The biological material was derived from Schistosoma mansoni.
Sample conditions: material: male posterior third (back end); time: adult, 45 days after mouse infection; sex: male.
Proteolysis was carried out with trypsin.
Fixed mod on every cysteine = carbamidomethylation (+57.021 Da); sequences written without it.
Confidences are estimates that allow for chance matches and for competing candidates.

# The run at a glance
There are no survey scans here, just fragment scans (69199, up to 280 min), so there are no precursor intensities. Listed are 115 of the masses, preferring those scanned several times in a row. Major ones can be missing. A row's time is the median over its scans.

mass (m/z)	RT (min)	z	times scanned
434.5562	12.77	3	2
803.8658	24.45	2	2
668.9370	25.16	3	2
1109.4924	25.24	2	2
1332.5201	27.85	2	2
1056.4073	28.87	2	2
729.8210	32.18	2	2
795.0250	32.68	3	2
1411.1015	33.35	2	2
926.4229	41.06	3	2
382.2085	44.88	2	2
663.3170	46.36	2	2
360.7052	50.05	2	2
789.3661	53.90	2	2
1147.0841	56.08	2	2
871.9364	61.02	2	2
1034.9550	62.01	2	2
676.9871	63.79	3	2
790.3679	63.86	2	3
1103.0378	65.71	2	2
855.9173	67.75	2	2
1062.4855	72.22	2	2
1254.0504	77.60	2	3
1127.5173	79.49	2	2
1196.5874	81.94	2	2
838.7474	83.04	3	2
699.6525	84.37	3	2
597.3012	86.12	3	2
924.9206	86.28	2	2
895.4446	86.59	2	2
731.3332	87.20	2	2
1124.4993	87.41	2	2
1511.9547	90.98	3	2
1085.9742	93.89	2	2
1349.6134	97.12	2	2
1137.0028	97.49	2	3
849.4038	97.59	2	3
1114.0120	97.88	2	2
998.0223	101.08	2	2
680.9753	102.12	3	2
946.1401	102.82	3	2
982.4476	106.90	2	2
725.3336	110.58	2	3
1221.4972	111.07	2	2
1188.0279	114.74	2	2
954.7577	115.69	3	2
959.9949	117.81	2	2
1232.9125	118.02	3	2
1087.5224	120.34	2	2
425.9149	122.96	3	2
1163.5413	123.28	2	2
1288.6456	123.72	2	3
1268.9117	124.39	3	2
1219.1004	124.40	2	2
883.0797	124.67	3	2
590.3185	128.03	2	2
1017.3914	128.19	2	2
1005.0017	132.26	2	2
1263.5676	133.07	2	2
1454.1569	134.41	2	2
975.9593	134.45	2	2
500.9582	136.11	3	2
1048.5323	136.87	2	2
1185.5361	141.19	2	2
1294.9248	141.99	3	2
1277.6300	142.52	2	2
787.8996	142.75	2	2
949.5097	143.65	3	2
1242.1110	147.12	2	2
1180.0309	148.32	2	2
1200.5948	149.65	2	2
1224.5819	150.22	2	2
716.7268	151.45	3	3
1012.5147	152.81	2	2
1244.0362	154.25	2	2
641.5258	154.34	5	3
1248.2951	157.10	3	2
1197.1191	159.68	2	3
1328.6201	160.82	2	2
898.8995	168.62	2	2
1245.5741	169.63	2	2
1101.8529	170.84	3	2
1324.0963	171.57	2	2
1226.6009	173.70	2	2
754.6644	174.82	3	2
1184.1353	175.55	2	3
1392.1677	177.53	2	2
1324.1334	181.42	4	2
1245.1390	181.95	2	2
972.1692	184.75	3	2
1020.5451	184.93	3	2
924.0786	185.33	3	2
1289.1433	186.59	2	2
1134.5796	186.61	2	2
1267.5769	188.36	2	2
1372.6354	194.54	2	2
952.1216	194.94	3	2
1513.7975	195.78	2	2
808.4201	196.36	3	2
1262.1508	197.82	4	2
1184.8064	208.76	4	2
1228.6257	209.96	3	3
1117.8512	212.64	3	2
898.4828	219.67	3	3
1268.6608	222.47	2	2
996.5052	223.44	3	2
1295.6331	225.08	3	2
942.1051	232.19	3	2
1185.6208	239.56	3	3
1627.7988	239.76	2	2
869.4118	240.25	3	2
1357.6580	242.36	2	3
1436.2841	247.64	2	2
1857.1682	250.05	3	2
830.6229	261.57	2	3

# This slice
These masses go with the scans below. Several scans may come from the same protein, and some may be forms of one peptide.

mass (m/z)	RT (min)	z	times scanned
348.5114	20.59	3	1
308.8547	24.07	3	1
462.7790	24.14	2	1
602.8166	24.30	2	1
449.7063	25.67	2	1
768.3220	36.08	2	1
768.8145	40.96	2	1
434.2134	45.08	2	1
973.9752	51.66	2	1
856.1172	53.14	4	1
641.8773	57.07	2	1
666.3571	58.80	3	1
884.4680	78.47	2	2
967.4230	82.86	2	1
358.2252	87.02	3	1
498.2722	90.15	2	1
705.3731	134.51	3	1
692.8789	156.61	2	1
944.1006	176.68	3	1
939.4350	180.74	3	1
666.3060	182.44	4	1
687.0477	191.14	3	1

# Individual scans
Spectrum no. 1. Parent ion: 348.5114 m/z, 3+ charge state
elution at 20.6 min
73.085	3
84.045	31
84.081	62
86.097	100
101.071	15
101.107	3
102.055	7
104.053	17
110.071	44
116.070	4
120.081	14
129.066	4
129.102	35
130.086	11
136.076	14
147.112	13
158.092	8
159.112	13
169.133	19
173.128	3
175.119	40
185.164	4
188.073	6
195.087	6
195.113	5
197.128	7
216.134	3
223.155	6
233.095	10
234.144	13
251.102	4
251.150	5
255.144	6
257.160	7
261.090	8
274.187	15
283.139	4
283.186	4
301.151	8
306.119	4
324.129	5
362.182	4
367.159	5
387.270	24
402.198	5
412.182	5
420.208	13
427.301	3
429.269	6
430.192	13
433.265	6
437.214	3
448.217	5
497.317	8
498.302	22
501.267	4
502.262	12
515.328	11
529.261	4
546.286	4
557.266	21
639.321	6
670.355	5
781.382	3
Top hit: LMELHGESK
Confidence: fairly confident, 90%
Lower-ranked matches: none in contention
From: Small ribosomal subunit protein eS1 (G4M051)
Peak labels:
73.085	3 ?
84.045	31 imm(E-18)
84.081	62 imm(K-17)
86.097	100 imm(L/I)
101.071	15 ?
101.107	3 imm(K)
102.055	7 imm(E)
104.053	17 imm(M)
110.071	44 imm(H)
116.070	4 ?
120.081	14 ?
129.066	4 ?
129.102	35 y1-18
130.086	11 y1-17
136.076	14 ?
147.112	13 y1
158.092	8 ?
159.112	13 ?
169.133	19 ?
173.128	3 ?
175.119	40 ?
185.164	4 ?
188.073	6 ?
195.087	6 ?
195.113	5 ?
197.128	7 ?
216.134	3 y2-18
223.155	6 ?
233.095	10 ?
234.144	13 y2
251.102	4 ?
251.150	5 ?
255.144	6 ?
257.160	7 ?
261.090	8 ?
274.187	15 ?
283.139	4 ?
283.186	4 ?
301.151	8 ?
306.119	4 internal HGE-18
324.129	5 internal HGE
362.182	4 ?
367.159	5 ?
387.270	24 ?
402.198	5 y4-18
412.182	5 ?
420.208	13 y4
427.301	3 ?
429.269	6 ?
430.192	13 ?
433.265	6 ?
437.214	3 internal ELHG
448.217	5 ?
497.317	8 ?
498.302	22 ?
501.267	4 ?
502.262	12 ?
515.328	11 ?
529.261	4 ?
546.286	4 ?
557.266	21 y5
639.321	6 ?
670.355	5 y6
781.382	3 y7-18
Further peaks fit a co-eluting peptide: KGDEVQIVR (3+), giving 175.119 is y1 | 274.187 is y2 | 301.151 is b3 | 387.270 is y3 | 430.192 is b4 | 515.328 is y4 | 529.261 is b5

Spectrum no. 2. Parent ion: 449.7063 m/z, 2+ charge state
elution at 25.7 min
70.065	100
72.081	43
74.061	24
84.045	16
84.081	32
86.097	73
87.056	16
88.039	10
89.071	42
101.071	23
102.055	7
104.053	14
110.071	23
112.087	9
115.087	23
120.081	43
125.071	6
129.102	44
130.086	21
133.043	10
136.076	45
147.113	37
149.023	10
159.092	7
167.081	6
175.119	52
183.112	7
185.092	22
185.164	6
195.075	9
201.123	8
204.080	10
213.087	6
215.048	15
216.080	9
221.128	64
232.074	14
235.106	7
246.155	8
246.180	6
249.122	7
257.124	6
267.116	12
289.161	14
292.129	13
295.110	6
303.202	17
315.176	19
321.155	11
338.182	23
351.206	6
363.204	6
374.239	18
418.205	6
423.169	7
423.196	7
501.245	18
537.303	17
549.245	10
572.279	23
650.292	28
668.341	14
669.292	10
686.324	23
Top hit: DPNAYYR
Confidence: fairly confident, 85%
Lower-ranked matches: something else (doubtful, 15%)
From: Tetraspanin (A0A3Q0KGQ8)
Peak labels:
70.065	100 imm(P)
72.081	43 ?
74.061	24 ?
84.045	16 ?
84.081	32 ?
86.097	73 ?
87.056	16 imm(N)
88.039	10 a1
89.071	42 ?
101.071	23 ?
102.055	7 ?
104.053	14 ?
110.071	23 ?
112.087	9 imm(R-17)
115.087	23 ?
120.081	43 ?
125.071	6 ?
129.102	44 ?
130.086	21 ?
133.043	10 ?
136.076	45 imm(Y)
147.113	37 ?
149.023	10 ?
159.092	7 ?
167.081	6 ?
175.119	52 y1
183.112	7 ?
185.092	22 a2
185.164	6 ?
195.075	9 b2-18
201.123	8 ?
204.080	10 ?
213.087	6 b2
215.048	15 ?
216.080	9 ?
221.128	64 ?
232.074	14 ?
235.106	7 ?
246.155	8 ?
246.180	6 ?
249.122	7 ?
257.124	6 ?
267.116	12 ?
289.161	14 ?
292.129	13 ?
295.110	6 ?
303.202	17 ?
315.176	19 ?
321.155	11 y2-17
338.182	23 y2
351.206	6 ?
363.204	6 ?
374.239	18 ?
418.205	6 ?
423.169	7 ?
423.196	7 ?
501.245	18 y3
537.303	17 ?
549.245	10 ?
572.279	23 y4
650.292	28 ?
668.341	14 ?
669.292	10 y5-17
686.324	23 y5

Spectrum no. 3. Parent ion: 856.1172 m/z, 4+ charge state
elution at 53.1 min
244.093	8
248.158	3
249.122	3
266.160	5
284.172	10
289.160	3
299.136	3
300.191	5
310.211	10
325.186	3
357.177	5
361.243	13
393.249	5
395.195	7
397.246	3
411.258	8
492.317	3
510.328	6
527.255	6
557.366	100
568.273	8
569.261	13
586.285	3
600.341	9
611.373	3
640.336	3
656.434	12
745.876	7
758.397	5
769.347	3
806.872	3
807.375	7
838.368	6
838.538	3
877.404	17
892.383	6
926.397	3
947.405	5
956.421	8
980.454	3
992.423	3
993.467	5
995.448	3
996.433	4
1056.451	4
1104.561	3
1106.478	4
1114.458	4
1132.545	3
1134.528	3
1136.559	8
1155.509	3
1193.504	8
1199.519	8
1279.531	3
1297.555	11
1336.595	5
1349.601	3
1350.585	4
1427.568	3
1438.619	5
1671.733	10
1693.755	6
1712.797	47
Top hit: QTLNEPSSSSM[Oxidation]DSNQQSFTHDNDNTLNEHK
Confidence: tentative, 60%
Lower-ranked matches: something else (tentative, 40%)
From: Glucosidase 2 subunit beta (A0A3Q0KLU8), if the peptide is right
Peak labels:
244.093	8 ?
248.158	3 ?
249.122	3 ?
266.160	5 y2-18
284.172	10 y2
289.160	3 ?
299.136	3 ?
300.191	5 ?
310.211	10 ?
325.186	3 b3-18
357.177	5 ?
361.243	13 ?
393.249	5 ?
395.195	7 ?
397.246	3 ?
411.258	8 ?
492.317	3 ?
510.328	6 ?
527.255	6 y4
557.366	100 ?
568.273	8 b5-18
569.261	13 b5-17
586.285	3 b5
600.341	9 ?
611.373	3 ?
640.336	3 y5
656.434	12 ?
745.876	7 ?
758.397	5 ?
769.347	3 ?
806.872	3 ?
807.375	7 ?
838.368	6 ?
838.538	3 ?
877.404	17 ?
892.383	6 ?
926.397	3 ?
947.405	5 ?
956.421	8 ?
980.454	3 ?
992.423	3 ?
993.467	5 ?
995.448	3 ?
996.433	4 ?
1056.451	4 y18-17^2
1104.561	3 ?
1106.478	4 ?
1114.458	4 ?
1132.545	3 ?
1134.528	3 ?
1136.559	8 ?
1155.509	3 ?
1193.504	8 ?
1199.519	8 y10
1279.531	3 ?
1297.555	11 ?
1336.595	5 y11
1349.601	3 ?
1350.585	4 ?
1427.568	3 ?
1438.619	5 ?
1671.733	10 y14
1693.755	6 ?
1712.797	47 ?

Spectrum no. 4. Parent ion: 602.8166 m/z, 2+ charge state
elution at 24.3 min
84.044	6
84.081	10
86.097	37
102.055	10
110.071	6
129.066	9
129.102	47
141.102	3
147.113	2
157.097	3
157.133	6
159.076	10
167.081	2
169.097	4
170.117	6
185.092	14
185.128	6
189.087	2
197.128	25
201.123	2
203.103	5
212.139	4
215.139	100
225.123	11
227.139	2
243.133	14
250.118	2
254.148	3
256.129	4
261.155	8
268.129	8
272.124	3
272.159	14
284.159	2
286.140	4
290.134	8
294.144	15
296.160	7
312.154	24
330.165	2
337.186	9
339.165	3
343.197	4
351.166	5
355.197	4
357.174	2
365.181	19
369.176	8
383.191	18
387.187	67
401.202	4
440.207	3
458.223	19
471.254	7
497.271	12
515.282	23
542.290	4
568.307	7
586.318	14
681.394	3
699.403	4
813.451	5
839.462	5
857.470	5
Top hit: TLASVLNNMNK
Confidence: doubtful, 35%
Lower-ranked matches: something else (leaning, 65%)
From: Pseudouridine synthase (A0A3Q0KFI5), if the peptide is right
Peak labels:
84.044	6 ?
84.081	10 imm(K-17)
86.097	37 imm(L/I)
102.055	10 ?
110.071	6 ?
129.066	9 ?
129.102	47 y1-18
141.102	3 ?
147.113	2 y1
157.097	3 ?
157.133	6 ?
159.076	10 ?
167.081	2 ?
169.097	4 ?
170.117	6 ?
185.092	14 ?
185.128	6 ?
189.087	2 ?
197.128	25 b2-18
201.123	2 ?
203.103	5 ?
212.139	4 ?
215.139	100 b2
225.123	11 ?
227.139	2 ?
243.133	14 ?
250.118	2 ?
254.148	3 internal LAS-18
256.129	4 ?
261.155	8 y2
268.129	8 ?
272.124	3 ?
272.159	14 internal LAS
284.159	2 ?
286.140	4 ?
290.134	8 ?
294.144	15 ?
296.160	7 ?
312.154	24 ?
330.165	2 ?
337.186	9 ?
339.165	3 ?
343.197	4 ?
351.166	5 ?
355.197	4 b4-18
357.174	2 ?
365.181	19 ?
369.176	8 ?
383.191	18 ?
387.187	67 ?
401.202	4 ?
440.207	3 ?
458.223	19 ?
471.254	7 ?
497.271	12 ?
515.282	23 ?
542.290	4 ?
568.307	7 ?
586.318	14 ?
681.394	3 b7-18
699.403	4 b7
813.451	5 b8
839.462	5 ?
857.470	5 ?

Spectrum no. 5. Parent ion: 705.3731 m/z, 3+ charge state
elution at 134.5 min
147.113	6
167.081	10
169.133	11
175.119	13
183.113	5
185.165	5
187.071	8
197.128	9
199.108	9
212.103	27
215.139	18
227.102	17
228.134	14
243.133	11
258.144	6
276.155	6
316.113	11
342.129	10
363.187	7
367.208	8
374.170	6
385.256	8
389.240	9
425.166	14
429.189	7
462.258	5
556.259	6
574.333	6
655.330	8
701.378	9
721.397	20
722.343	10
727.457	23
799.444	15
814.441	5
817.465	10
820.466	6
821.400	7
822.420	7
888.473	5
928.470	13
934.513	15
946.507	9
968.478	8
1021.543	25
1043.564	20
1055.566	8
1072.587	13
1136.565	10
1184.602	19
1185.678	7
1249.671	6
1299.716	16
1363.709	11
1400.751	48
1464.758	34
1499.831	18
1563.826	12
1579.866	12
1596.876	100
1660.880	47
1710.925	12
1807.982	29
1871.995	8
Top hit: LEPNPVTNIFM[Oxidation]DSVRPIR
Confidence: confident, 99%
Lower-ranked matches: none in contention
From: MICOS complex subunit (A0A3Q0KQA6)
Peak labels:
147.113	6 ?
167.081	10 ?
169.133	11 ?
175.119	13 y1
183.113	5 ?
185.165	5 ?
187.071	8 ?
197.128	9 ?
199.108	9 ?
212.103	27 ?
215.139	18 a2
227.102	17 ?
228.134	14 ?
243.133	11 b2
258.144	6 ?
276.155	6 ?
316.113	11 ?
342.129	10 ?
363.187	7 ?
367.208	8 ?
374.170	6 ?
385.256	8 y3
389.240	9 ?
425.166	14 ?
429.189	7 ?
462.258	5 ?
556.259	6 ?
574.333	6 ?
655.330	8 ?
701.378	9 ?
721.397	20 ?
722.343	10 ?
727.457	23 y6
799.444	15 ?
814.441	5 ?
817.465	10 ?
820.466	6 ?
821.400	7 ?
822.420	7 ?
888.473	5 ?
928.470	13 ?
934.513	15 ?
946.507	9 ?
968.478	8 ?
1021.543	25 ?
1043.564	20 ?
1055.566	8 ?
1072.587	13 y9-64
1136.565	10 ?
1184.602	19 ?
1185.678	7 y10-64
1249.671	6 y10
1299.716	16 y11-64
1363.709	11 y11
1400.751	48 ?
1464.758	34 y12
1499.831	18 y13-64
1563.826	12 y13
1579.866	12 ?
1596.876	100 y14-64
1660.880	47 y14
1710.925	12 y15-64
1807.982	29 y16-64
1871.995	8 ?

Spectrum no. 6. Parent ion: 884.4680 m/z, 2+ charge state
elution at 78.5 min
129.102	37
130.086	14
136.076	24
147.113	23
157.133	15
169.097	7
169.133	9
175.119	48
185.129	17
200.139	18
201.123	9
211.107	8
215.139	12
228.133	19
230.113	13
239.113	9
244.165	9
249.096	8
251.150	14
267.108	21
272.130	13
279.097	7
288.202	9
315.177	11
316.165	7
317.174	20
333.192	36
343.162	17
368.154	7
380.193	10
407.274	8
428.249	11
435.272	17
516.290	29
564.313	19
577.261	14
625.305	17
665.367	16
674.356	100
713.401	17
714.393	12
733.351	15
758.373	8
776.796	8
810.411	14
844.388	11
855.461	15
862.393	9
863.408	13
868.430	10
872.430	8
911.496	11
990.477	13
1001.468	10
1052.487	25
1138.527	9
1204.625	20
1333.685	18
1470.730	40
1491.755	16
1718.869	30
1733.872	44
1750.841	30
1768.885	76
Top hit: AIIHETLKEGVEDWK
Confidence: confident, 99%
Lower-ranked matches: none in contention
From: Tetraspanin (A0A3Q0KGQ8)
Peak labels:
129.102	37 y1-18
130.086	14 y1-17
136.076	24 ?
147.113	23 y1
157.133	15 a2
169.097	7 ?
169.133	9 ?
175.119	48 ?
185.129	17 b2
200.139	18 ?
201.123	9 ?
211.107	8 ?
215.139	12 ?
228.133	19 ?
230.113	13 ?
239.113	9 ?
244.165	9 ?
249.096	8 ?
251.150	14 ?
267.108	21 ?
272.130	13 ?
279.097	7 ?
288.202	9 ?
315.177	11 ?
316.165	7 y2-17
317.174	20 ?
333.192	36 y2
343.162	17 ?
368.154	7 internal HET
380.193	10 internal IHE
407.274	8 a4
428.249	11 internal LKEG
435.272	17 b4
516.290	29 ?
564.313	19 b5
577.261	14 y4
625.305	17 ?
665.367	16 b6
674.356	100 ?
713.401	17 ?
714.393	12 ?
733.351	15 y6
758.373	8 ?
776.796	8 ?
810.411	14 ?
844.388	11 y7-18
855.461	15 ?
862.393	9 y7
863.408	13 ?
868.430	10 ?
872.430	8 ?
911.496	11 ?
990.477	13 y8
1001.468	10 ?
1052.487	25 ?
1138.527	9 ?
1204.625	20 y10
1333.685	18 ?
1470.730	40 y12
1491.755	16 ?
1718.869	30 ?
1733.872	44 ?
1750.841	30 ?
1768.885	76 ?

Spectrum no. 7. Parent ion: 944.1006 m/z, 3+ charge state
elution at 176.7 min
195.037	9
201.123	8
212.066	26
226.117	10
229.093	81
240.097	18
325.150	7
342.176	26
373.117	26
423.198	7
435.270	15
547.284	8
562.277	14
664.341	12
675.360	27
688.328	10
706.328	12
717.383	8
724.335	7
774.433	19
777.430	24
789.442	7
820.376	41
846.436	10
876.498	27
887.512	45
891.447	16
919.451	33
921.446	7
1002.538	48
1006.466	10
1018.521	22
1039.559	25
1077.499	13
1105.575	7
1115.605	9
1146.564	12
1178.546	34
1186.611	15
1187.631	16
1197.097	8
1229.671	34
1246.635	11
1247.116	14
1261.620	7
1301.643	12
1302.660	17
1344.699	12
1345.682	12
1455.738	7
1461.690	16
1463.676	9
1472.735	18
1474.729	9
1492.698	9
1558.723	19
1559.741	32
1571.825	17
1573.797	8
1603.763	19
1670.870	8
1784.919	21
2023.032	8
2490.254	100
Top hit: HIPPNM[Oxidation]LGMEEDDLVAM[Oxidation]VMEQSRR
Confidence: doubtful, 30%
Lower-ranked matches: HIPPNM[Oxidation]LGMEEDDLVAMVM[Oxidation]EQSRR (doubtful, 25%); HIPPNM[Oxidation]LGM[Oxidation]EEDDLVAMVMEQSRR (doubtful, 5%); something else (tentative, 40%)
The peaks do not settle the modification site.
From: ubiquitinyl hydrolase 1 (G4VB33), if the peptide is right
Peak labels for the leading candidate:
195.037	9 ?
201.123	8 ?
212.066	26 ?
226.117	10 ?
229.093	81 ?
240.097	18 ?
325.150	7 ?
342.176	26 ?
373.117	26 ?
423.198	7 ?
435.270	15 ?
547.284	8 ?
562.277	14 y9^2
664.341	12 ?
675.360	27 y5
688.328	10 b6-18
706.328	12 b6
717.383	8 ?
724.335	7 ?
774.433	19 ?
777.430	24 ?
789.442	7 ?
820.376	41 ?
846.436	10 ?
876.498	27 ?
887.512	45 ?
891.447	16 ?
919.451	33 ?
921.446	7 ?
1002.538	48 ?
1006.466	10 y17^2
1018.521	22 ?
1039.559	25 ?
1077.499	13 ?
1105.575	7 ?
1115.605	9 ?
1146.564	12 ?
1178.546	34 ?
1186.611	15 ?
1187.631	16 ?
1197.097	8 ?
1229.671	34 ?
1246.635	11 ?
1247.116	14 ?
1261.620	7 ?
1301.643	12 ?
1302.660	17 ?
1344.699	12 ?
1345.682	12 ?
1455.738	7 ?
1461.690	16 ?
1463.676	9 ?
1472.735	18 ?
1474.729	9 ?
1492.698	9 ?
1558.723	19 ?
1559.741	32 ?
1571.825	17 ?
1573.797	8 ?
1603.763	19 ?
1670.870	8 ?
1784.919	21 ?
2023.032	8 ?
2490.254	100 ?
Further peaks fit a co-eluting peptide: NNLPPICTHNVVQDNIDLVLCNLR (3+), giving 229.093 is b2 | 342.176 is b3 | 774.433 is y6 | 887.512 is y7 | 1002.538 is y8 | 1229.671 is y10 | 1344.699 is y11 | 1571.825 is y13 | 2023.032 is y17 | 2490.254 is y21

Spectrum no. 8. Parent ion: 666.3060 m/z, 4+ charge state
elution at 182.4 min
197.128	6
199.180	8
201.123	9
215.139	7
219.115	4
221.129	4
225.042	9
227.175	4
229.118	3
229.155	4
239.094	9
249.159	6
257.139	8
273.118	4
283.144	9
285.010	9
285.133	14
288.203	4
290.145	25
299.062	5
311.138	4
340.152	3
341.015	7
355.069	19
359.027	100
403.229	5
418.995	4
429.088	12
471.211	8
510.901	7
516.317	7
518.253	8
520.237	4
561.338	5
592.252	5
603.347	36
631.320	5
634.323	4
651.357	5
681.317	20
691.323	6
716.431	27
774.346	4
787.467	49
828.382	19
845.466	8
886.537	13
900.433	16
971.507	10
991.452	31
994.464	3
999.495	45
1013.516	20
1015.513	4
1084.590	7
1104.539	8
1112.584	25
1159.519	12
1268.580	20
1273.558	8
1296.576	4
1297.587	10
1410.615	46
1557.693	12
Top hit: HFGSYVTHETHNFIYFYLDDR selected as M+1
Confidence: fairly confident, 90%
Lower-ranked matches: none in contention
From: Dynein light chain (DLC, Q94758)
Peak labels:
197.128	6 ?
199.180	8 ?
201.123	9 ?
215.139	7 ?
219.115	4 ?
221.129	4 ?
225.042	9 ?
227.175	4 ?
229.118	3 ?
229.155	4 ?
239.094	9 ?
249.159	6 ?
257.139	8 a2
273.118	4 y2-17
283.144	9 ?
285.010	9 ?
285.133	14 b2
288.203	4 ?
290.145	25 y2
299.062	5 ?
311.138	4 ?
340.152	3 ?
341.015	7 ?
355.069	19 ?
359.027	100 ?
403.229	5 ?
418.995	4 ?
429.088	12 ?
471.211	8 ?
510.901	7 ?
516.317	7 ?
518.253	8 y4
520.237	4 ?
561.338	5 ?
592.252	5 b5
603.347	36 ?
631.320	5 ?
634.323	4 ?
651.357	5 ?
681.317	20 y5
691.323	6 b6
716.431	27 ?
774.346	4 b7-18
787.467	49 ?
828.382	19 y6
845.466	8 ?
886.537	13 ?
900.433	16 ?
971.507	10 ?
991.452	31 y7
994.464	3 ?
999.495	45 ?
1013.516	20 ?
1015.513	4 ?
1084.590	7 ?
1104.539	8 y8
1112.584	25 ?
1159.519	12 b10
1268.580	20 a11
1273.558	8 ?
1296.576	4 b11
1297.587	10 b11 isotope
1410.615	46 b12
1557.693	12 b13

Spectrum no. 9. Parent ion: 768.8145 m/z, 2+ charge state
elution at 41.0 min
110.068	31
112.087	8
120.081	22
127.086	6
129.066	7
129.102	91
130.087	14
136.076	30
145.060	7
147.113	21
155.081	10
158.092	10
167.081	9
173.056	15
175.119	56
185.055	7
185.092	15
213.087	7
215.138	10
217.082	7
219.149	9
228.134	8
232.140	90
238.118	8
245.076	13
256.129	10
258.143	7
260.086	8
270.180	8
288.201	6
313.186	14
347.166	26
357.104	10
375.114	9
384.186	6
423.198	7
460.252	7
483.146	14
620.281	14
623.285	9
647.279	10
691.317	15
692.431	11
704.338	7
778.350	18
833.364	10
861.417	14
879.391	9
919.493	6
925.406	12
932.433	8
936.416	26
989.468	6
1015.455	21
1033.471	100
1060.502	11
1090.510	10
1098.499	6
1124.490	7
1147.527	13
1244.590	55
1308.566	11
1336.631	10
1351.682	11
Top hit: DGSDEPGTSACLN[Deamidated]GR
Confidence: confident, 99%
Lower-ranked matches: none in contention
From: Glucosidase 2 subunit beta (A0A3Q0KLU8)
Peak labels:
110.068	31 ?
112.087	8 imm(R-17)
120.081	22 ?
127.086	6 internal PG-28
129.066	7 ?
129.102	91 ?
130.087	14 ?
136.076	30 ?
145.060	7 a2
147.113	21 ?
155.081	10 internal PG
158.092	10 y1-17
167.081	9 ?
173.056	15 b2
175.119	56 y1
185.055	7 ?
185.092	15 ?
213.087	7 ?
215.138	10 ?
217.082	7 internal DE-28
219.149	9 ?
228.134	8 ?
232.140	90 y2
238.118	8 internal PGT-18
245.076	13 internal DE
256.129	10 internal PGT
258.143	7 ?
260.086	8 b3
270.180	8 ?
288.201	6 ?
313.186	14 ?
347.166	26 y3
357.104	10 b4-18
375.114	9 b4
384.186	6 ?
423.198	7 ?
460.252	7 y4
483.146	14 ?
620.281	14 y5
623.285	9 ?
647.279	10 ?
691.317	15 y6
692.431	11 ?
704.338	7 ?
778.350	18 y7
833.364	10 ?
861.417	14 ?
879.391	9 y8
919.493	6 ?
925.406	12 ?
932.433	8 ?
936.416	26 y9
989.468	6 ?
1015.455	21 y10-18
1033.471	100 y10
1060.502	11 ?
1090.510	10 ?
1098.499	6 ?
1124.490	7 ?
1147.527	13 ?
1244.590	55 ?
1308.566	11 ?
1336.631	10 ?
1351.682	11 ?

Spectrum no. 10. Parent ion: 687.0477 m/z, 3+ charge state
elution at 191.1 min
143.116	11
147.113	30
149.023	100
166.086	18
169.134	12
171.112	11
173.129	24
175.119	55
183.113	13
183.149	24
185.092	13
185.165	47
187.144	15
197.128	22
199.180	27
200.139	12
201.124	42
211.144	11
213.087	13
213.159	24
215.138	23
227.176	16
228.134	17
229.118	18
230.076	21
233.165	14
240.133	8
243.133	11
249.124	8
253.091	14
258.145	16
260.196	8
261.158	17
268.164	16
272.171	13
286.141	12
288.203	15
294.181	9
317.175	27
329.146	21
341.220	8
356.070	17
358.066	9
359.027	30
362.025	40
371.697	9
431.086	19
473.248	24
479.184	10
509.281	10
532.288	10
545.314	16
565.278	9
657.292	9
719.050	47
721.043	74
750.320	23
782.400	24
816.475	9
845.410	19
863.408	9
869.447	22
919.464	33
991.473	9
Top hit: unidentified

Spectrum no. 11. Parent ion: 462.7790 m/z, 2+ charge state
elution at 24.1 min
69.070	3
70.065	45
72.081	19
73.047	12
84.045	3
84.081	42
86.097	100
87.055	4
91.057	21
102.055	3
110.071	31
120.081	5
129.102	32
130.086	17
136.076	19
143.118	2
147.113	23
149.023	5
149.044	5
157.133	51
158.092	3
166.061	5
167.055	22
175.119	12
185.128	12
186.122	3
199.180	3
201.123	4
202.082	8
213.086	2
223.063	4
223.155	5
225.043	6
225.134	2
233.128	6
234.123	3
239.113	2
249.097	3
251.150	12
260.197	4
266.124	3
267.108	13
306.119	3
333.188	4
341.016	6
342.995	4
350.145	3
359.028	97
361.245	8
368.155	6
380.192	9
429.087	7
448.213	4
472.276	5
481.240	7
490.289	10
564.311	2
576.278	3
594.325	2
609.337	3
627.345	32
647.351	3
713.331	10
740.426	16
Compared with scan 6, the neutral mass is about 843.38 Da lighter. Recurring here: that scan's b2, b5 and y1. Shifted by that mass: that scan's y10 to 361.245 (y3 here), y12 to 627.345 (y5 here).
Top hit: AIIHETLK
Confidence: confident, 98%
Lower-ranked matches: none in contention
From: Tetraspanin (A0A3Q0KGQ8)
Peak labels:
69.070	3 ?
70.065	45 ?
72.081	19 ?
73.047	12 ?
84.045	3 imm(E-18)
84.081	42 imm(K-17)
86.097	100 imm(L/I)
87.055	4 ?
91.057	21 ?
102.055	3 imm(E)
110.071	31 imm(H)
120.081	5 ?
129.102	32 y1-18
130.086	17 y1-17
136.076	19 ?
143.118	2 ?
147.113	23 y1
149.023	5 ?
149.044	5 ?
157.133	51 a2
158.092	3 ?
166.061	5 ?
167.055	22 ?
175.119	12 ?
185.128	12 b2
186.122	3 ?
199.180	3 ?
201.123	4 ?
202.082	8 ?
213.086	2 ?
223.063	4 ?
223.155	5 ?
225.043	6 ?
225.134	2 ?
233.128	6 ?
234.123	3 ?
239.113	2 ?
249.097	3 ?
251.150	12 ?
260.197	4 y2
266.124	3 ?
267.108	13 ?
306.119	3 ?
333.188	4 b6^2
341.016	6 ?
342.995	4 ?
350.145	3 internal HET-18
359.028	97 ?
361.245	8 y3
368.155	6 internal HET
380.192	9 internal IHE
429.087	7 ?
448.213	4 ?
472.276	5 y4-18
481.240	7 internal IHET
490.289	10 y4
564.311	2 b5
576.278	3 ?
594.325	2 ?
609.337	3 y5-18
627.345	32 y5
647.351	3 b6-18
713.331	10 ?
740.426	16 y6

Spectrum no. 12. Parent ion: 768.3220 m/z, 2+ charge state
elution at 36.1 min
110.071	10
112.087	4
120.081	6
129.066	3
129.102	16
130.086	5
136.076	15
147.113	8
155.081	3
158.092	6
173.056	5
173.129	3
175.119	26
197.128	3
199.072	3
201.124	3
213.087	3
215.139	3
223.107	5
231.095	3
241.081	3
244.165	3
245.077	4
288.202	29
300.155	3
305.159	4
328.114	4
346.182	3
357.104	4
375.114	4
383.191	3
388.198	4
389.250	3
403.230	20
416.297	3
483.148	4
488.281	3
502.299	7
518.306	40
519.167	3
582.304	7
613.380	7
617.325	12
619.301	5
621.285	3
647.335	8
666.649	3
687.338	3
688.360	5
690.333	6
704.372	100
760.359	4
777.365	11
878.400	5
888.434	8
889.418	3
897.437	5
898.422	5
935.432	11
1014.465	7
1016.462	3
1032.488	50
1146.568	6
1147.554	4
Relative to scan 9, the neutral mass is about 0.98 Da lighter. The peaks in common include scan 9's b2, b4 and y1. Shifted by that mass: that scan's y3 to 346.182, y5 to 619.301, y6 to 690.333, y7 to 777.365, y9 to 935.432.
Top hit: DGSDEPGTSACLNGR
Confidence: confident, 99%
Lower-ranked matches: none in contention
From: Glucosidase 2 subunit beta (A0A3Q0KLU8)
Peak labels:
110.071	10 ?
112.087	4 imm(R-17)
120.081	6 ?
129.066	3 ?
129.102	16 ?
130.086	5 ?
136.076	15 ?
147.113	8 ?
155.081	3 ?
158.092	6 y1-17
173.056	5 b2
173.129	3 ?
175.119	26 y1
197.128	3 ?
199.072	3 ?
201.124	3 ?
213.087	3 ?
215.139	3 ?
223.107	5 ?
231.095	3 ?
241.081	3 ?
244.165	3 ?
245.077	4 ?
288.202	29 ?
300.155	3 ?
305.159	4 ?
328.114	4 ?
346.182	3 y3
357.104	4 b4-18
375.114	4 b4
383.191	3 ?
388.198	4 ?
389.250	3 ?
403.230	20 ?
416.297	3 ?
483.148	4 ?
488.281	3 ?
502.299	7 ?
518.306	40 ?
519.167	3 ?
582.304	7 ?
613.380	7 ?
617.325	12 ?
619.301	5 y5
621.285	3 ?
647.335	8 ?
666.649	3 ?
687.338	3 ?
688.360	5 ?
690.333	6 y6
704.372	100 ?
760.359	4 ?
777.365	11 y7
878.400	5 ?
888.434	8 ?
889.418	3 ?
897.437	5 ?
898.422	5 ?
935.432	11 y9
1014.465	7 ?
1016.462	3 ?
1032.488	50 y10
1146.568	6 ?
1147.554	4 ?

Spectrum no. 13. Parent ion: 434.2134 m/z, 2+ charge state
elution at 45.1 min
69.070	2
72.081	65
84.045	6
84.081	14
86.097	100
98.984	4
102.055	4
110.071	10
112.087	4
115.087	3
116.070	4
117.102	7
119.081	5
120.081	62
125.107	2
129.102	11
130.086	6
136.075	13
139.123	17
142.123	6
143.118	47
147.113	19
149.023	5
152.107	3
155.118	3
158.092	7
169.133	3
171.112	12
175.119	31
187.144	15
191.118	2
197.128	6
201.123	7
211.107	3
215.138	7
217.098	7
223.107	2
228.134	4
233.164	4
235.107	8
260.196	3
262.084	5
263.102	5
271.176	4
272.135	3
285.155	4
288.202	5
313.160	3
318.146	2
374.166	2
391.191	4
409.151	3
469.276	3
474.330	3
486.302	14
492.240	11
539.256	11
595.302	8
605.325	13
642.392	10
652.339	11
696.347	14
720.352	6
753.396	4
Top hit: FDLTSER
Confidence: confident, 99%
Lower-ranked matches: none in contention
From: Putative rab (A0A3Q0KN12)
Peak labels:
69.070	2 ?
72.081	65 ?
84.045	6 imm(E-18)
84.081	14 ?
86.097	100 imm(L/I)
98.984	4 ?
102.055	4 imm(E)
110.071	10 ?
112.087	4 imm(R-17)
115.087	3 ?
116.070	4 ?
117.102	7 ?
119.081	5 ?
120.081	62 imm(F)
125.107	2 ?
129.102	11 ?
130.086	6 ?
136.075	13 ?
139.123	17 ?
142.123	6 ?
143.118	47 ?
147.113	19 ?
149.023	5 ?
152.107	3 ?
155.118	3 ?
158.092	7 y1-17
169.133	3 ?
171.112	12 ?
175.119	31 y1
187.144	15 ?
191.118	2 ?
197.128	6 ?
201.123	7 ?
211.107	3 ?
215.138	7 ?
217.098	7 ?
223.107	2 ?
228.134	4 ?
233.164	4 ?
235.107	8 a2
260.196	3 ?
262.084	5 ?
263.102	5 b2
271.176	4 ?
272.135	3 ?
285.155	4 ?
288.202	5 ?
313.160	3 ?
318.146	2 ?
374.166	2 y3-17
391.191	4 y3
409.151	3 ?
469.276	3 ?
474.330	3 ?
486.302	14 ?
492.240	11 y4
539.256	11 ?
595.302	8 ?
605.325	13 y5
642.392	10 ?
652.339	11 ?
696.347	14 ?
720.352	6 y6
753.396	4 ?

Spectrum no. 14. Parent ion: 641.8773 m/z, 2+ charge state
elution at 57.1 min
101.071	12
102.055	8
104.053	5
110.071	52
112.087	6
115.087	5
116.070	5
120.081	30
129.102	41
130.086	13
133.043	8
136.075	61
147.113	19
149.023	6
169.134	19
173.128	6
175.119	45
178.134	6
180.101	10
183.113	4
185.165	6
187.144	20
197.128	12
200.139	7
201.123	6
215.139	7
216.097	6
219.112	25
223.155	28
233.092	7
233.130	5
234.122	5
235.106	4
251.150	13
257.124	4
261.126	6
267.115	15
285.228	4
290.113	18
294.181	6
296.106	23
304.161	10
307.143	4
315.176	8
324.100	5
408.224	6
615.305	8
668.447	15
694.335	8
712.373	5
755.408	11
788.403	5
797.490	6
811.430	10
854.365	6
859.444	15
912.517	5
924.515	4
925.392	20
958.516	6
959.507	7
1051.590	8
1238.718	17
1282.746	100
Top hit: TIRDEPVILAR
Confidence: confident, 99%
Lower-ranked matches: none in contention
From: MICOS complex subunit (A0A3Q0KQA6)
Peak labels:
101.071	12 ?
102.055	8 imm(E)
104.053	5 ?
110.071	52 ?
112.087	6 imm(R-17)
115.087	5 ?
116.070	5 ?
120.081	30 ?
129.102	41 ?
130.086	13 ?
133.043	8 ?
136.075	61 ?
147.113	19 ?
149.023	6 ?
169.134	19 ?
173.128	6 ?
175.119	45 y1
178.134	6 ?
180.101	10 ?
183.113	4 ?
185.165	6 ?
187.144	20 a2
197.128	12 b2-18
200.139	7 ?
201.123	6 ?
215.139	7 b2
216.097	6 ?
219.112	25 ?
223.155	28 ?
233.092	7 ?
233.130	5 ?
234.122	5 ?
235.106	4 ?
251.150	13 ?
257.124	4 ?
261.126	6 ?
267.115	15 ?
285.228	4 ?
290.113	18 ?
294.181	6 ?
296.106	23 ?
304.161	10 ?
307.143	4 ?
315.176	8 ?
324.100	5 ?
408.224	6 ?
615.305	8 b5
668.447	15 y6
694.335	8 ?
712.373	5 ?
755.408	11 ?
788.403	5 ?
797.490	6 y7
811.430	10 b7
854.365	6 ?
859.444	15 ?
912.517	5 y8
924.515	4 b8
925.392	20 ?
958.516	6 ?
959.507	7 ?
1051.590	8 y9-17
1238.718	17 ?
1282.746	100 prec

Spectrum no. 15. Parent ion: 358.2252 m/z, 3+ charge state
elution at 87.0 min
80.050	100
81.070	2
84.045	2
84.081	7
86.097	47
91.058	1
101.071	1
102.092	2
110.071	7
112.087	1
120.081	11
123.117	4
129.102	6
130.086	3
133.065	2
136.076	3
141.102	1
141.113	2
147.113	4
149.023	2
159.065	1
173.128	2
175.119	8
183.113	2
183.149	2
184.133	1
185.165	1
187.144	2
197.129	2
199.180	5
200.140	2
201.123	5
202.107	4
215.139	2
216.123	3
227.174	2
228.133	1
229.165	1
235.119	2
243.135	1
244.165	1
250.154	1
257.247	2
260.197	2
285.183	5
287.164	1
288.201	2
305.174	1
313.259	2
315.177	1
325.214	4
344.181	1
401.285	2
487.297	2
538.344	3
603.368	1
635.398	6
Top hit: PINLPHILR
Confidence: confident, 98%
Lower-ranked matches: none in contention
From: Ala_racemase_N domain-containing protein (A0A5K4FAY2)
Peak labels:
80.050	100 ?
81.070	2 ?
84.045	2 ?
84.081	7 ?
86.097	47 imm(L/I)
91.058	1 ?
101.071	1 ?
102.092	2 ?
110.071	7 imm(H)
112.087	1 imm(R-17)
120.081	11 ?
123.117	4 ?
129.102	6 ?
130.086	3 ?
133.065	2 ?
136.076	3 ?
141.102	1 ?
141.113	2 ?
147.113	4 ?
149.023	2 ?
159.065	1 ?
173.128	2 ?
175.119	8 y1
183.113	2 ?
183.149	2 a2
184.133	1 ?
185.165	1 ?
187.144	2 ?
197.129	2 ?
199.180	5 ?
200.140	2 ?
201.123	5 ?
202.107	4 ?
215.139	2 ?
216.123	3 ?
227.174	2 ?
228.133	1 ?
229.165	1 ?
235.119	2 ?
243.135	1 ?
244.165	1 ?
250.154	1 ?
257.247	2 ?
260.197	2 ?
285.183	5 ?
287.164	1 ?
288.201	2 y2
305.174	1 ?
313.259	2 ?
315.177	1 ?
325.214	4 ?
344.181	1 ?
401.285	2 y3
487.297	2 ?
538.344	3 y4
603.368	1 ?
635.398	6 y5

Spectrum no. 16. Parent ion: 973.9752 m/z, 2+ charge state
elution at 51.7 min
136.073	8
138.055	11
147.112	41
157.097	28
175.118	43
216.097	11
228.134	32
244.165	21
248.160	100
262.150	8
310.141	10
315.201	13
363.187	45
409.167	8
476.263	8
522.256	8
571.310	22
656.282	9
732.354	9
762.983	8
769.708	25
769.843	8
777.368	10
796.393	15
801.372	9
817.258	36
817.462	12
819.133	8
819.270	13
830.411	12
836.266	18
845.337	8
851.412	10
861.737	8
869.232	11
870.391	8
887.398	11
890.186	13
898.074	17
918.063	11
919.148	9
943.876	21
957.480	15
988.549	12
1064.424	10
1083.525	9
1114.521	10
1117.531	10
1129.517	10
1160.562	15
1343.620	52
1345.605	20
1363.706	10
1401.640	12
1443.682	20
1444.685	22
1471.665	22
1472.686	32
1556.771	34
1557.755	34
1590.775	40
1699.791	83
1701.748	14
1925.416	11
Top hit: VGAEPYGRPGEETGAIDTK
Confidence: confident, 99%
Lower-ranked matches: none in contention
From: Striatin, putative (A0A3Q0KRZ7)
Peak labels:
136.073	8 imm(Y)
138.055	11 ?
147.112	41 y1
157.097	28 b2
175.118	43 ?
216.097	11 ?
228.134	32 b3
244.165	21 ?
248.160	100 y2
262.150	8 ?
310.141	10 ?
315.201	13 ?
363.187	45 y3
409.167	8 ?
476.263	8 ?
522.256	8 ?
571.310	22 ?
656.282	9 ?
732.354	9 ?
762.983	8 ?
769.708	25 ?
769.843	8 ?
777.368	10 ?
796.393	15 ?
801.372	9 ?
817.258	36 ?
817.462	12 ?
819.133	8 ?
819.270	13 ?
830.411	12 b8
836.266	18 ?
845.337	8 ?
851.412	10 y16-18^2
861.737	8 ?
869.232	11 ?
870.391	8 ?
887.398	11 ?
890.186	13 ?
898.074	17 ?
918.063	11 ?
919.148	9 ?
943.876	21 ?
957.480	15 ?
988.549	12 ?
1064.424	10 ?
1083.525	9 ?
1114.521	10 ?
1117.531	10 y11
1129.517	10 ?
1160.562	15 ?
1343.620	52 b13
1345.605	20 ?
1363.706	10 ?
1401.640	12 ?
1443.682	20 a15
1444.685	22 a15 isotope
1471.665	22 b15
1472.686	32 ?
1556.771	34 ?
1557.755	34 ?
1590.775	40 y15
1699.791	83 b17
1701.748	14 ?
1925.416	11 ?

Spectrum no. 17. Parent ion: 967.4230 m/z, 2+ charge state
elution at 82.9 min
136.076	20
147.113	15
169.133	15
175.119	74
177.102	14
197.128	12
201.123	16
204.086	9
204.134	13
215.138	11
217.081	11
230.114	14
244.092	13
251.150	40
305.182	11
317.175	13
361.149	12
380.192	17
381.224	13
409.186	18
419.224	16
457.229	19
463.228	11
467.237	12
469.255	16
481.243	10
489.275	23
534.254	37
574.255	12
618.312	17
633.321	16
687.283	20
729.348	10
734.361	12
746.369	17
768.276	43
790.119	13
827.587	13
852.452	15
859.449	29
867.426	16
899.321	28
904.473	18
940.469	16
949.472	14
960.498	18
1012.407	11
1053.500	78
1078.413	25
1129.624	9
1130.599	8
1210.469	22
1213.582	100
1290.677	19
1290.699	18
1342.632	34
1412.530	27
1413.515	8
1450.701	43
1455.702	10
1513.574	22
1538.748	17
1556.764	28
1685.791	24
Top hit: none found

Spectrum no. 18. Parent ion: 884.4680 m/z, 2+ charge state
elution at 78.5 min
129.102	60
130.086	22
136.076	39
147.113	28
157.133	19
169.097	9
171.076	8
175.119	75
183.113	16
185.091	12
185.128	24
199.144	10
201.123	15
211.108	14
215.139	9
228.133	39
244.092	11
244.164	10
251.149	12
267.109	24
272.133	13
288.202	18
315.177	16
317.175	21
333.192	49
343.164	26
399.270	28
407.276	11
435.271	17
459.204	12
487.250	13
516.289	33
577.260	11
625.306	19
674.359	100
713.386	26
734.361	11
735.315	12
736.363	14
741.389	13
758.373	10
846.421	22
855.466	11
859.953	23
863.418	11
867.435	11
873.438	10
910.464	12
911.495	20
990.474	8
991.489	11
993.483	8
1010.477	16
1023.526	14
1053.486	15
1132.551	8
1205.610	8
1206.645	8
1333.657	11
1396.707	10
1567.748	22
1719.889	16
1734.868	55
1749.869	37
The same precursor as scan 6 and at about the same time. Shared peaks include scan 6's b2, b4, y1, y2 and y4.
Top hit: AIIHETLKEGVEDWK
Confidence: fairly confident, 90%
Lower-ranked matches: none in contention
From: Tetraspanin (A0A3Q0KGQ8)
Peak labels:
129.102	60 y1-18
130.086	22 y1-17
136.076	39 ?
147.113	28 y1
157.133	19 a2
169.097	9 ?
171.076	8 ?
175.119	75 ?
183.113	16 ?
185.091	12 ?
185.128	24 b2
199.144	10 ?
201.123	15 ?
211.108	14 ?
215.139	9 ?
228.133	39 ?
244.092	11 ?
244.164	10 ?
251.149	12 ?
267.109	24 ?
272.133	13 ?
288.202	18 ?
315.177	16 ?
317.175	21 ?
333.192	49 y2
343.164	26 ?
399.270	28 ?
407.276	11 a4
435.271	17 b4
459.204	12 ?
487.250	13 ?
516.289	33 ?
577.260	11 y4
625.306	19 ?
674.359	100 ?
713.386	26 ?
734.361	11 ?
735.315	12 ?
736.363	14 ?
741.389	13 ?
758.373	10 ?
846.421	22 ?
855.466	11 ?
859.953	23 ?
863.418	11 ?
867.435	11 ?
873.438	10 ?
910.464	12 ?
911.495	20 ?
990.474	8 ?
991.489	11 ?
993.483	8 ?
1010.477	16 ?
1023.526	14 ?
1053.486	15 ?
1132.551	8 ?
1205.610	8 ?
1206.645	8 ?
1333.657	11 y11
1396.707	10 ?
1567.748	22 ?
1719.889	16 ?
1734.868	55 ?
1749.869	37 ?

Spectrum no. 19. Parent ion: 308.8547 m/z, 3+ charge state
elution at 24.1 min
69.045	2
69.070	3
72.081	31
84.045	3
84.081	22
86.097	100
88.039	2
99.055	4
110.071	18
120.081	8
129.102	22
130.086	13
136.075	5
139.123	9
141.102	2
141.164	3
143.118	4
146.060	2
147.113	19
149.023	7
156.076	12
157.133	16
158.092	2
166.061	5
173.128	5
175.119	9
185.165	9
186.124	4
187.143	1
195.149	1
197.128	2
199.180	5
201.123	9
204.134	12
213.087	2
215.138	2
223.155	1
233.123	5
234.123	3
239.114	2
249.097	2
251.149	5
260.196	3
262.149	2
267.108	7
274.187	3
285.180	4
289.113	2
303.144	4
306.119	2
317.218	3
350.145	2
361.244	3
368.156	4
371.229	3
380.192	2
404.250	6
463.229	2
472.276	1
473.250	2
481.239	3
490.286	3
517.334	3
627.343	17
The same neutral mass as scan 11, in a different charge state and at about the same time. The peaks in common include that scan's y1, y2, y3, y4 and y5.
Top hit: AIIHETLK
Confidence: confident, 98%
Lower-ranked matches: none in contention
From: Tetraspanin (A0A3Q0KGQ8)
Peak labels:
69.045	2 ?
69.070	3 ?
72.081	31 ?
84.045	3 imm(E-18)
84.081	22 imm(K-17)
86.097	100 imm(L/I)
88.039	2 ?
99.055	4 ?
110.071	18 imm(H)
120.081	8 ?
129.102	22 y1-18
130.086	13 y1-17
136.075	5 ?
139.123	9 ?
141.102	2 ?
141.164	3 ?
143.118	4 ?
146.060	2 ?
147.113	19 y1
149.023	7 ?
156.076	12 ?
157.133	16 a2
158.092	2 ?
166.061	5 ?
173.128	5 ?
175.119	9 ?
185.165	9 ?
186.124	4 ?
187.143	1 internal TL-28
195.149	1 ?
197.128	2 internal TL-18
199.180	5 ?
201.123	9 ?
204.134	12 ?
213.087	2 ?
215.138	2 internal TL
223.155	1 internal IH-28
233.123	5 ?
234.123	3 ?
239.114	2 internal HE-28
249.097	2 internal HE-18
251.149	5 internal IH
260.196	3 y2
262.149	2 ?
267.108	7 internal HE
274.187	3 ?
285.180	4 ?
289.113	2 ?
303.144	4 ?
306.119	2 ?
317.218	3 ?
350.145	2 internal HET-18
361.244	3 y3
368.156	4 internal HET
371.229	3 ?
380.192	2 internal IHE
404.250	6 ?
463.229	2 ?
472.276	1 y4-18
473.250	2 ?
481.239	3 internal IHET
490.286	3 y4
517.334	3 ?
627.343	17 y5

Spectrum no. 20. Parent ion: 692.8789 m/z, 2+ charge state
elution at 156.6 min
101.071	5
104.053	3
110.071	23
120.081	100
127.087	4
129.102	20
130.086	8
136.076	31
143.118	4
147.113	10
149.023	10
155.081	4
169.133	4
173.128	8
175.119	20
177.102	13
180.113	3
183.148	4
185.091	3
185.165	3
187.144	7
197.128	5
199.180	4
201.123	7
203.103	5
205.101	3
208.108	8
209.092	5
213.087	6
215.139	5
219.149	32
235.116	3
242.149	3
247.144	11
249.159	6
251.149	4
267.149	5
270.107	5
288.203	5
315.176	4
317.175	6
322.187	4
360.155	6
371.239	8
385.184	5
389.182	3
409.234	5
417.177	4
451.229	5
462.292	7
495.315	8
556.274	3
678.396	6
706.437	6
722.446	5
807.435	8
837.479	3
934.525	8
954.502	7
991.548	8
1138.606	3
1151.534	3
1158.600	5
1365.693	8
Top hit: VFFGPDFITITK
Confidence: confident, 99%
Lower-ranked matches: none in contention
From: NFU1 iron-sulfur cluster scaffold homolog, mitochondrial (A0A3Q0KTK2)
Peak labels:
101.071	5 ?
104.053	3 ?
110.071	23 ?
120.081	100 imm(F)
127.087	4 ?
129.102	20 y1-18
130.086	8 y1-17
136.076	31 ?
143.118	4 ?
147.113	10 y1
149.023	10 ?
155.081	4 ?
169.133	4 ?
173.128	8 ?
175.119	20 ?
177.102	13 ?
180.113	3 ?
183.148	4 ?
185.091	3 ?
185.165	3 ?
187.144	7 ?
197.128	5 ?
199.180	4 ?
201.123	7 ?
203.103	5 ?
205.101	3 ?
208.108	8 ?
209.092	5 ?
213.087	6 ?
215.139	5 ?
219.149	32 a2
235.116	3 ?
242.149	3 ?
247.144	11 b2
249.159	6 ?
251.149	4 ?
267.149	5 ?
270.107	5 internal GPD
288.203	5 ?
315.176	4 ?
317.175	6 ?
322.187	4 ?
360.155	6 internal PDF
371.239	8 ?
385.184	5 ?
389.182	3 ?
409.234	5 ?
417.177	4 internal FGPD
451.229	5 b4
462.292	7 y4
495.315	8 ?
556.274	3 ?
678.396	6 ?
706.437	6 ?
722.446	5 y6
807.435	8 ?
837.479	3 y7
934.525	8 y8
954.502	7 ?
991.548	8 y9
1138.606	3 y10
1151.534	3 ?
1158.600	5 ?
1365.693	8 ?
Further peaks fit a co-eluting peptide: QPGFFEYLLNR (2+), giving 175.119 is y1 | 678.396 is y5 | 807.435 is y6 | 954.502 is y7 | 1158.600 is y9

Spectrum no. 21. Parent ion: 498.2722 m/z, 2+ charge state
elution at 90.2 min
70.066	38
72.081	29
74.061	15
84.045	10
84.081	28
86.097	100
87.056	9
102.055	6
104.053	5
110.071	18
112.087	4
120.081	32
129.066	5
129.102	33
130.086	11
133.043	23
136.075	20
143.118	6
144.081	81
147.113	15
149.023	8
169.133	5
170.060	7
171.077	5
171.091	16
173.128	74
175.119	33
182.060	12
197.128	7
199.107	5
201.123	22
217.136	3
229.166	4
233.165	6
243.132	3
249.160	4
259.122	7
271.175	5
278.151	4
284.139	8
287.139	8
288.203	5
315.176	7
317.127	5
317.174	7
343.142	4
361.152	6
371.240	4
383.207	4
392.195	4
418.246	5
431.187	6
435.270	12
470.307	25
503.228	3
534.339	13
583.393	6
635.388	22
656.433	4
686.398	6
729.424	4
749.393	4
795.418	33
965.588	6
Top hit: SLCTVFLR
Confidence: confident, 99%
Lower-ranked matches: none in contention
From: Putative rab (A0A3Q0KN12)
Peak labels:
70.066	38 ?
72.081	29 imm(V)
74.061	15 imm(T)
84.045	10 ?
84.081	28 ?
86.097	100 imm(L/I)
87.056	9 ?
102.055	6 ?
104.053	5 ?
110.071	18 ?
112.087	4 imm(R-17)
120.081	32 imm(F)
129.066	5 ?
129.102	33 ?
130.086	11 ?
133.043	23 imm(C(cam))
136.075	20 ?
143.118	6 ?
144.081	81 ?
147.113	15 ?
149.023	8 ?
169.133	5 ?
170.060	7 ?
171.077	5 ?
171.091	16 ?
173.128	74 a2
175.119	33 y1
182.060	12 ?
197.128	7 ?
199.107	5 ?
201.123	22 b2
217.136	3 ?
229.166	4 ?
233.165	6 ?
243.132	3 ?
249.160	4 ?
259.122	7 ?
271.175	5 y2-17
278.151	4 ?
284.139	8 ?
287.139	8 ?
288.203	5 y2
315.176	7 ?
317.127	5 ?
317.174	7 ?
343.142	4 b3-18
361.152	6 b3
371.240	4 ?
383.207	4 ?
392.195	4 ?
418.246	5 y3-17
431.187	6 ?
435.270	12 y3
470.307	25 ?
503.228	3 ?
534.339	13 y4
583.393	6 ?
635.388	22 y5
656.433	4 ?
686.398	6 ?
729.424	4 ?
749.393	4 ?
795.418	33 y6
965.588	6 ?

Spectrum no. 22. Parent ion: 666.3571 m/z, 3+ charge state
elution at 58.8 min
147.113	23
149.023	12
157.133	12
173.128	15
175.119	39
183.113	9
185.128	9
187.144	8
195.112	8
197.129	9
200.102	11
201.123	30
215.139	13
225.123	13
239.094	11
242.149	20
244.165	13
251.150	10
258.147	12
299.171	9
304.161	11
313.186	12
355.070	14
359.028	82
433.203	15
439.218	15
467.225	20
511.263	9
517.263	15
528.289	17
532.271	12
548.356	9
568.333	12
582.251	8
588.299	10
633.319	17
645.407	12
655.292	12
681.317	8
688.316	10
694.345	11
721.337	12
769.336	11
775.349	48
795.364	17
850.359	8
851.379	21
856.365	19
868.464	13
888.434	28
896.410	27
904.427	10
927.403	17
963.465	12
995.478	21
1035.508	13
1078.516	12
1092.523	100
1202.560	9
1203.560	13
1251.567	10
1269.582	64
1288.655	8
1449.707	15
Top hit: KKPPPPPIM[Oxidation]VTNVDYER
Confidence: confident, 99%
Lower-ranked matches: none in contention
From: Bestrophin homolog (A0A5K4EY29)
Peak labels:
147.113	23 ?
149.023	12 ?
157.133	12 ?
173.128	15 ?
175.119	39 y1
183.113	9 ?
185.128	9 ?
187.144	8 ?
195.112	8 ?
197.129	9 ?
200.102	11 ?
201.123	30 ?
215.139	13 ?
225.123	13 ?
239.094	11 ?
242.149	20 ?
244.165	13 ?
251.150	10 ?
258.147	12 ?
299.171	9 ?
304.161	11 y2
313.186	12 ?
355.070	14 ?
359.028	82 ?
433.203	15 ?
439.218	15 ?
467.225	20 y3
511.263	9 ?
517.263	15 ?
528.289	17 ?
532.271	12 ?
548.356	9 b5
568.333	12 ?
582.251	8 y4
588.299	10 ?
633.319	17 ?
645.407	12 b6
655.292	12 ?
681.317	8 y5
688.316	10 ?
694.345	11 ?
721.337	12 ?
769.336	11 ?
775.349	48 ?
795.364	17 y6
850.359	8 ?
851.379	21 ?
856.365	19 ?
868.464	13 ?
888.434	28 ?
896.410	27 y7
904.427	10 ?
927.403	17 ?
963.465	12 ?
995.478	21 y8
1035.508	13 ?
1078.516	12 y9-64
1092.523	100 ?
1202.560	9 ?
1203.560	13 ?
1251.567	10 ?
1269.582	64 ?
1288.655	8 y11-64
1449.707	15 y12

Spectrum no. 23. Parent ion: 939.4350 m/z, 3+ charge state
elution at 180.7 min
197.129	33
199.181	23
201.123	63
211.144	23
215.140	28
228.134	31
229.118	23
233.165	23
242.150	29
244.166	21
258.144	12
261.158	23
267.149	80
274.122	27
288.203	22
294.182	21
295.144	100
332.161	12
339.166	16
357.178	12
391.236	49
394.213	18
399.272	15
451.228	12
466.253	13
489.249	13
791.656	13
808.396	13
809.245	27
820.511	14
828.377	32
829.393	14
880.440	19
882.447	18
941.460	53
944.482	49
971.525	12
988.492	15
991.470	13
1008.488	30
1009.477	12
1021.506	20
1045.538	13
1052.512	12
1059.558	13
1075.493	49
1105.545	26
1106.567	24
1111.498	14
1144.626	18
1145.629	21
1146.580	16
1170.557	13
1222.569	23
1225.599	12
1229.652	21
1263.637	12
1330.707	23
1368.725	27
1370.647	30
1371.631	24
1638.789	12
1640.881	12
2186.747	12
Top hit: none found

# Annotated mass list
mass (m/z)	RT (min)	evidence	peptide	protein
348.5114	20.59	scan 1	LMELHGESK	Small ribosomal subunit protein eS1 (G4M051)
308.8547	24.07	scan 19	AIIHETLK	Tetraspanin (A0A3Q0KGQ8)
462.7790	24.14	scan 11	AIIHETLK	Tetraspanin (A0A3Q0KGQ8)
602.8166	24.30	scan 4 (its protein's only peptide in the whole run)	TLASVLNNMNK (only a guess)	Pseudouridine synthase (A0A3Q0KFI5), if the peptide is right (rests on one peptide)
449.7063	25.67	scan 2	DPNAYYR	Tetraspanin (A0A3Q0KGQ8)
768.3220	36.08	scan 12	DGSDEPGTSACLNGR	Glucosidase 2 subunit beta (A0A3Q0KLU8)
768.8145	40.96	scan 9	DGSDEPGTSACLN[Deamidated]GR	Glucosidase 2 subunit beta (A0A3Q0KLU8)
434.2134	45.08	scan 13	FDLTSER	Putative rab (A0A3Q0KN12)
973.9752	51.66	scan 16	VGAEPYGRPGEETGAIDTK	Striatin, putative (A0A3Q0KRZ7)
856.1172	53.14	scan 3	QTLNEPSSSSM[Oxidation]DSNQQSFTHDNDNTLNEHK (uncertain)	Glucosidase 2 subunit beta (A0A3Q0KLU8), if the peptide is right
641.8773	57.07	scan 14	TIRDEPVILAR	MICOS complex subunit (A0A3Q0KQA6)
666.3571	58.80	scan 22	KKPPPPPIM[Oxidation]VTNVDYER	Bestrophin homolog (A0A5K4EY29)
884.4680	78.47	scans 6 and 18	AIIHETLKEGVEDWK	Tetraspanin (A0A3Q0KGQ8)
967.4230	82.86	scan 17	unknown	-
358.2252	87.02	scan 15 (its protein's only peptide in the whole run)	PINLPHILR	Ala_racemase_N domain-containing protein (A0A5K4FAY2) (rests on one peptide)
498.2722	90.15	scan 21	SLCTVFLR	Putative rab (A0A3Q0KN12)
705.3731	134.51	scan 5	LEPNPVTNIFM[Oxidation]DSVRPIR	MICOS complex subunit (A0A3Q0KQA6)
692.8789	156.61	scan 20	VFFGPDFITITK	NFU1 iron-sulfur cluster scaffold homolog, mitochondrial (A0A3Q0KTK2)
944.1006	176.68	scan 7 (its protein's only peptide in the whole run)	HIPPNM[Oxidation]LGMEEDDLVAM[Oxidation]VMEQSRR (only a guess)	ubiquitinyl hydrolase 1 (G4VB33), if the peptide is right (rests on one peptide)
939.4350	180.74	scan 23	unknown	-
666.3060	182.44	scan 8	HFGSYVTHETHNFIYFYLDDR selected as M+1	DLC
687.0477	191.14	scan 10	unknown	-

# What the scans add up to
- Scans 2, 6, 11, 18 and 19: 3 peptides of Tetraspanin (A0A3Q0KGQ8). These scans cover residues 89-103 and 200-206 of its 211 residues.
- Scans 5 and 14: 2 peptides of MICOS complex subunit (A0A3Q0KQA6). These scans cover residues 23-40 and 71-81 of its 148 residues.
- Scans 13 and 21: 2 peptides of Putative rab (A0A3Q0KN12). These scans cover residues 94-101 and 146-152 of its 226 residues.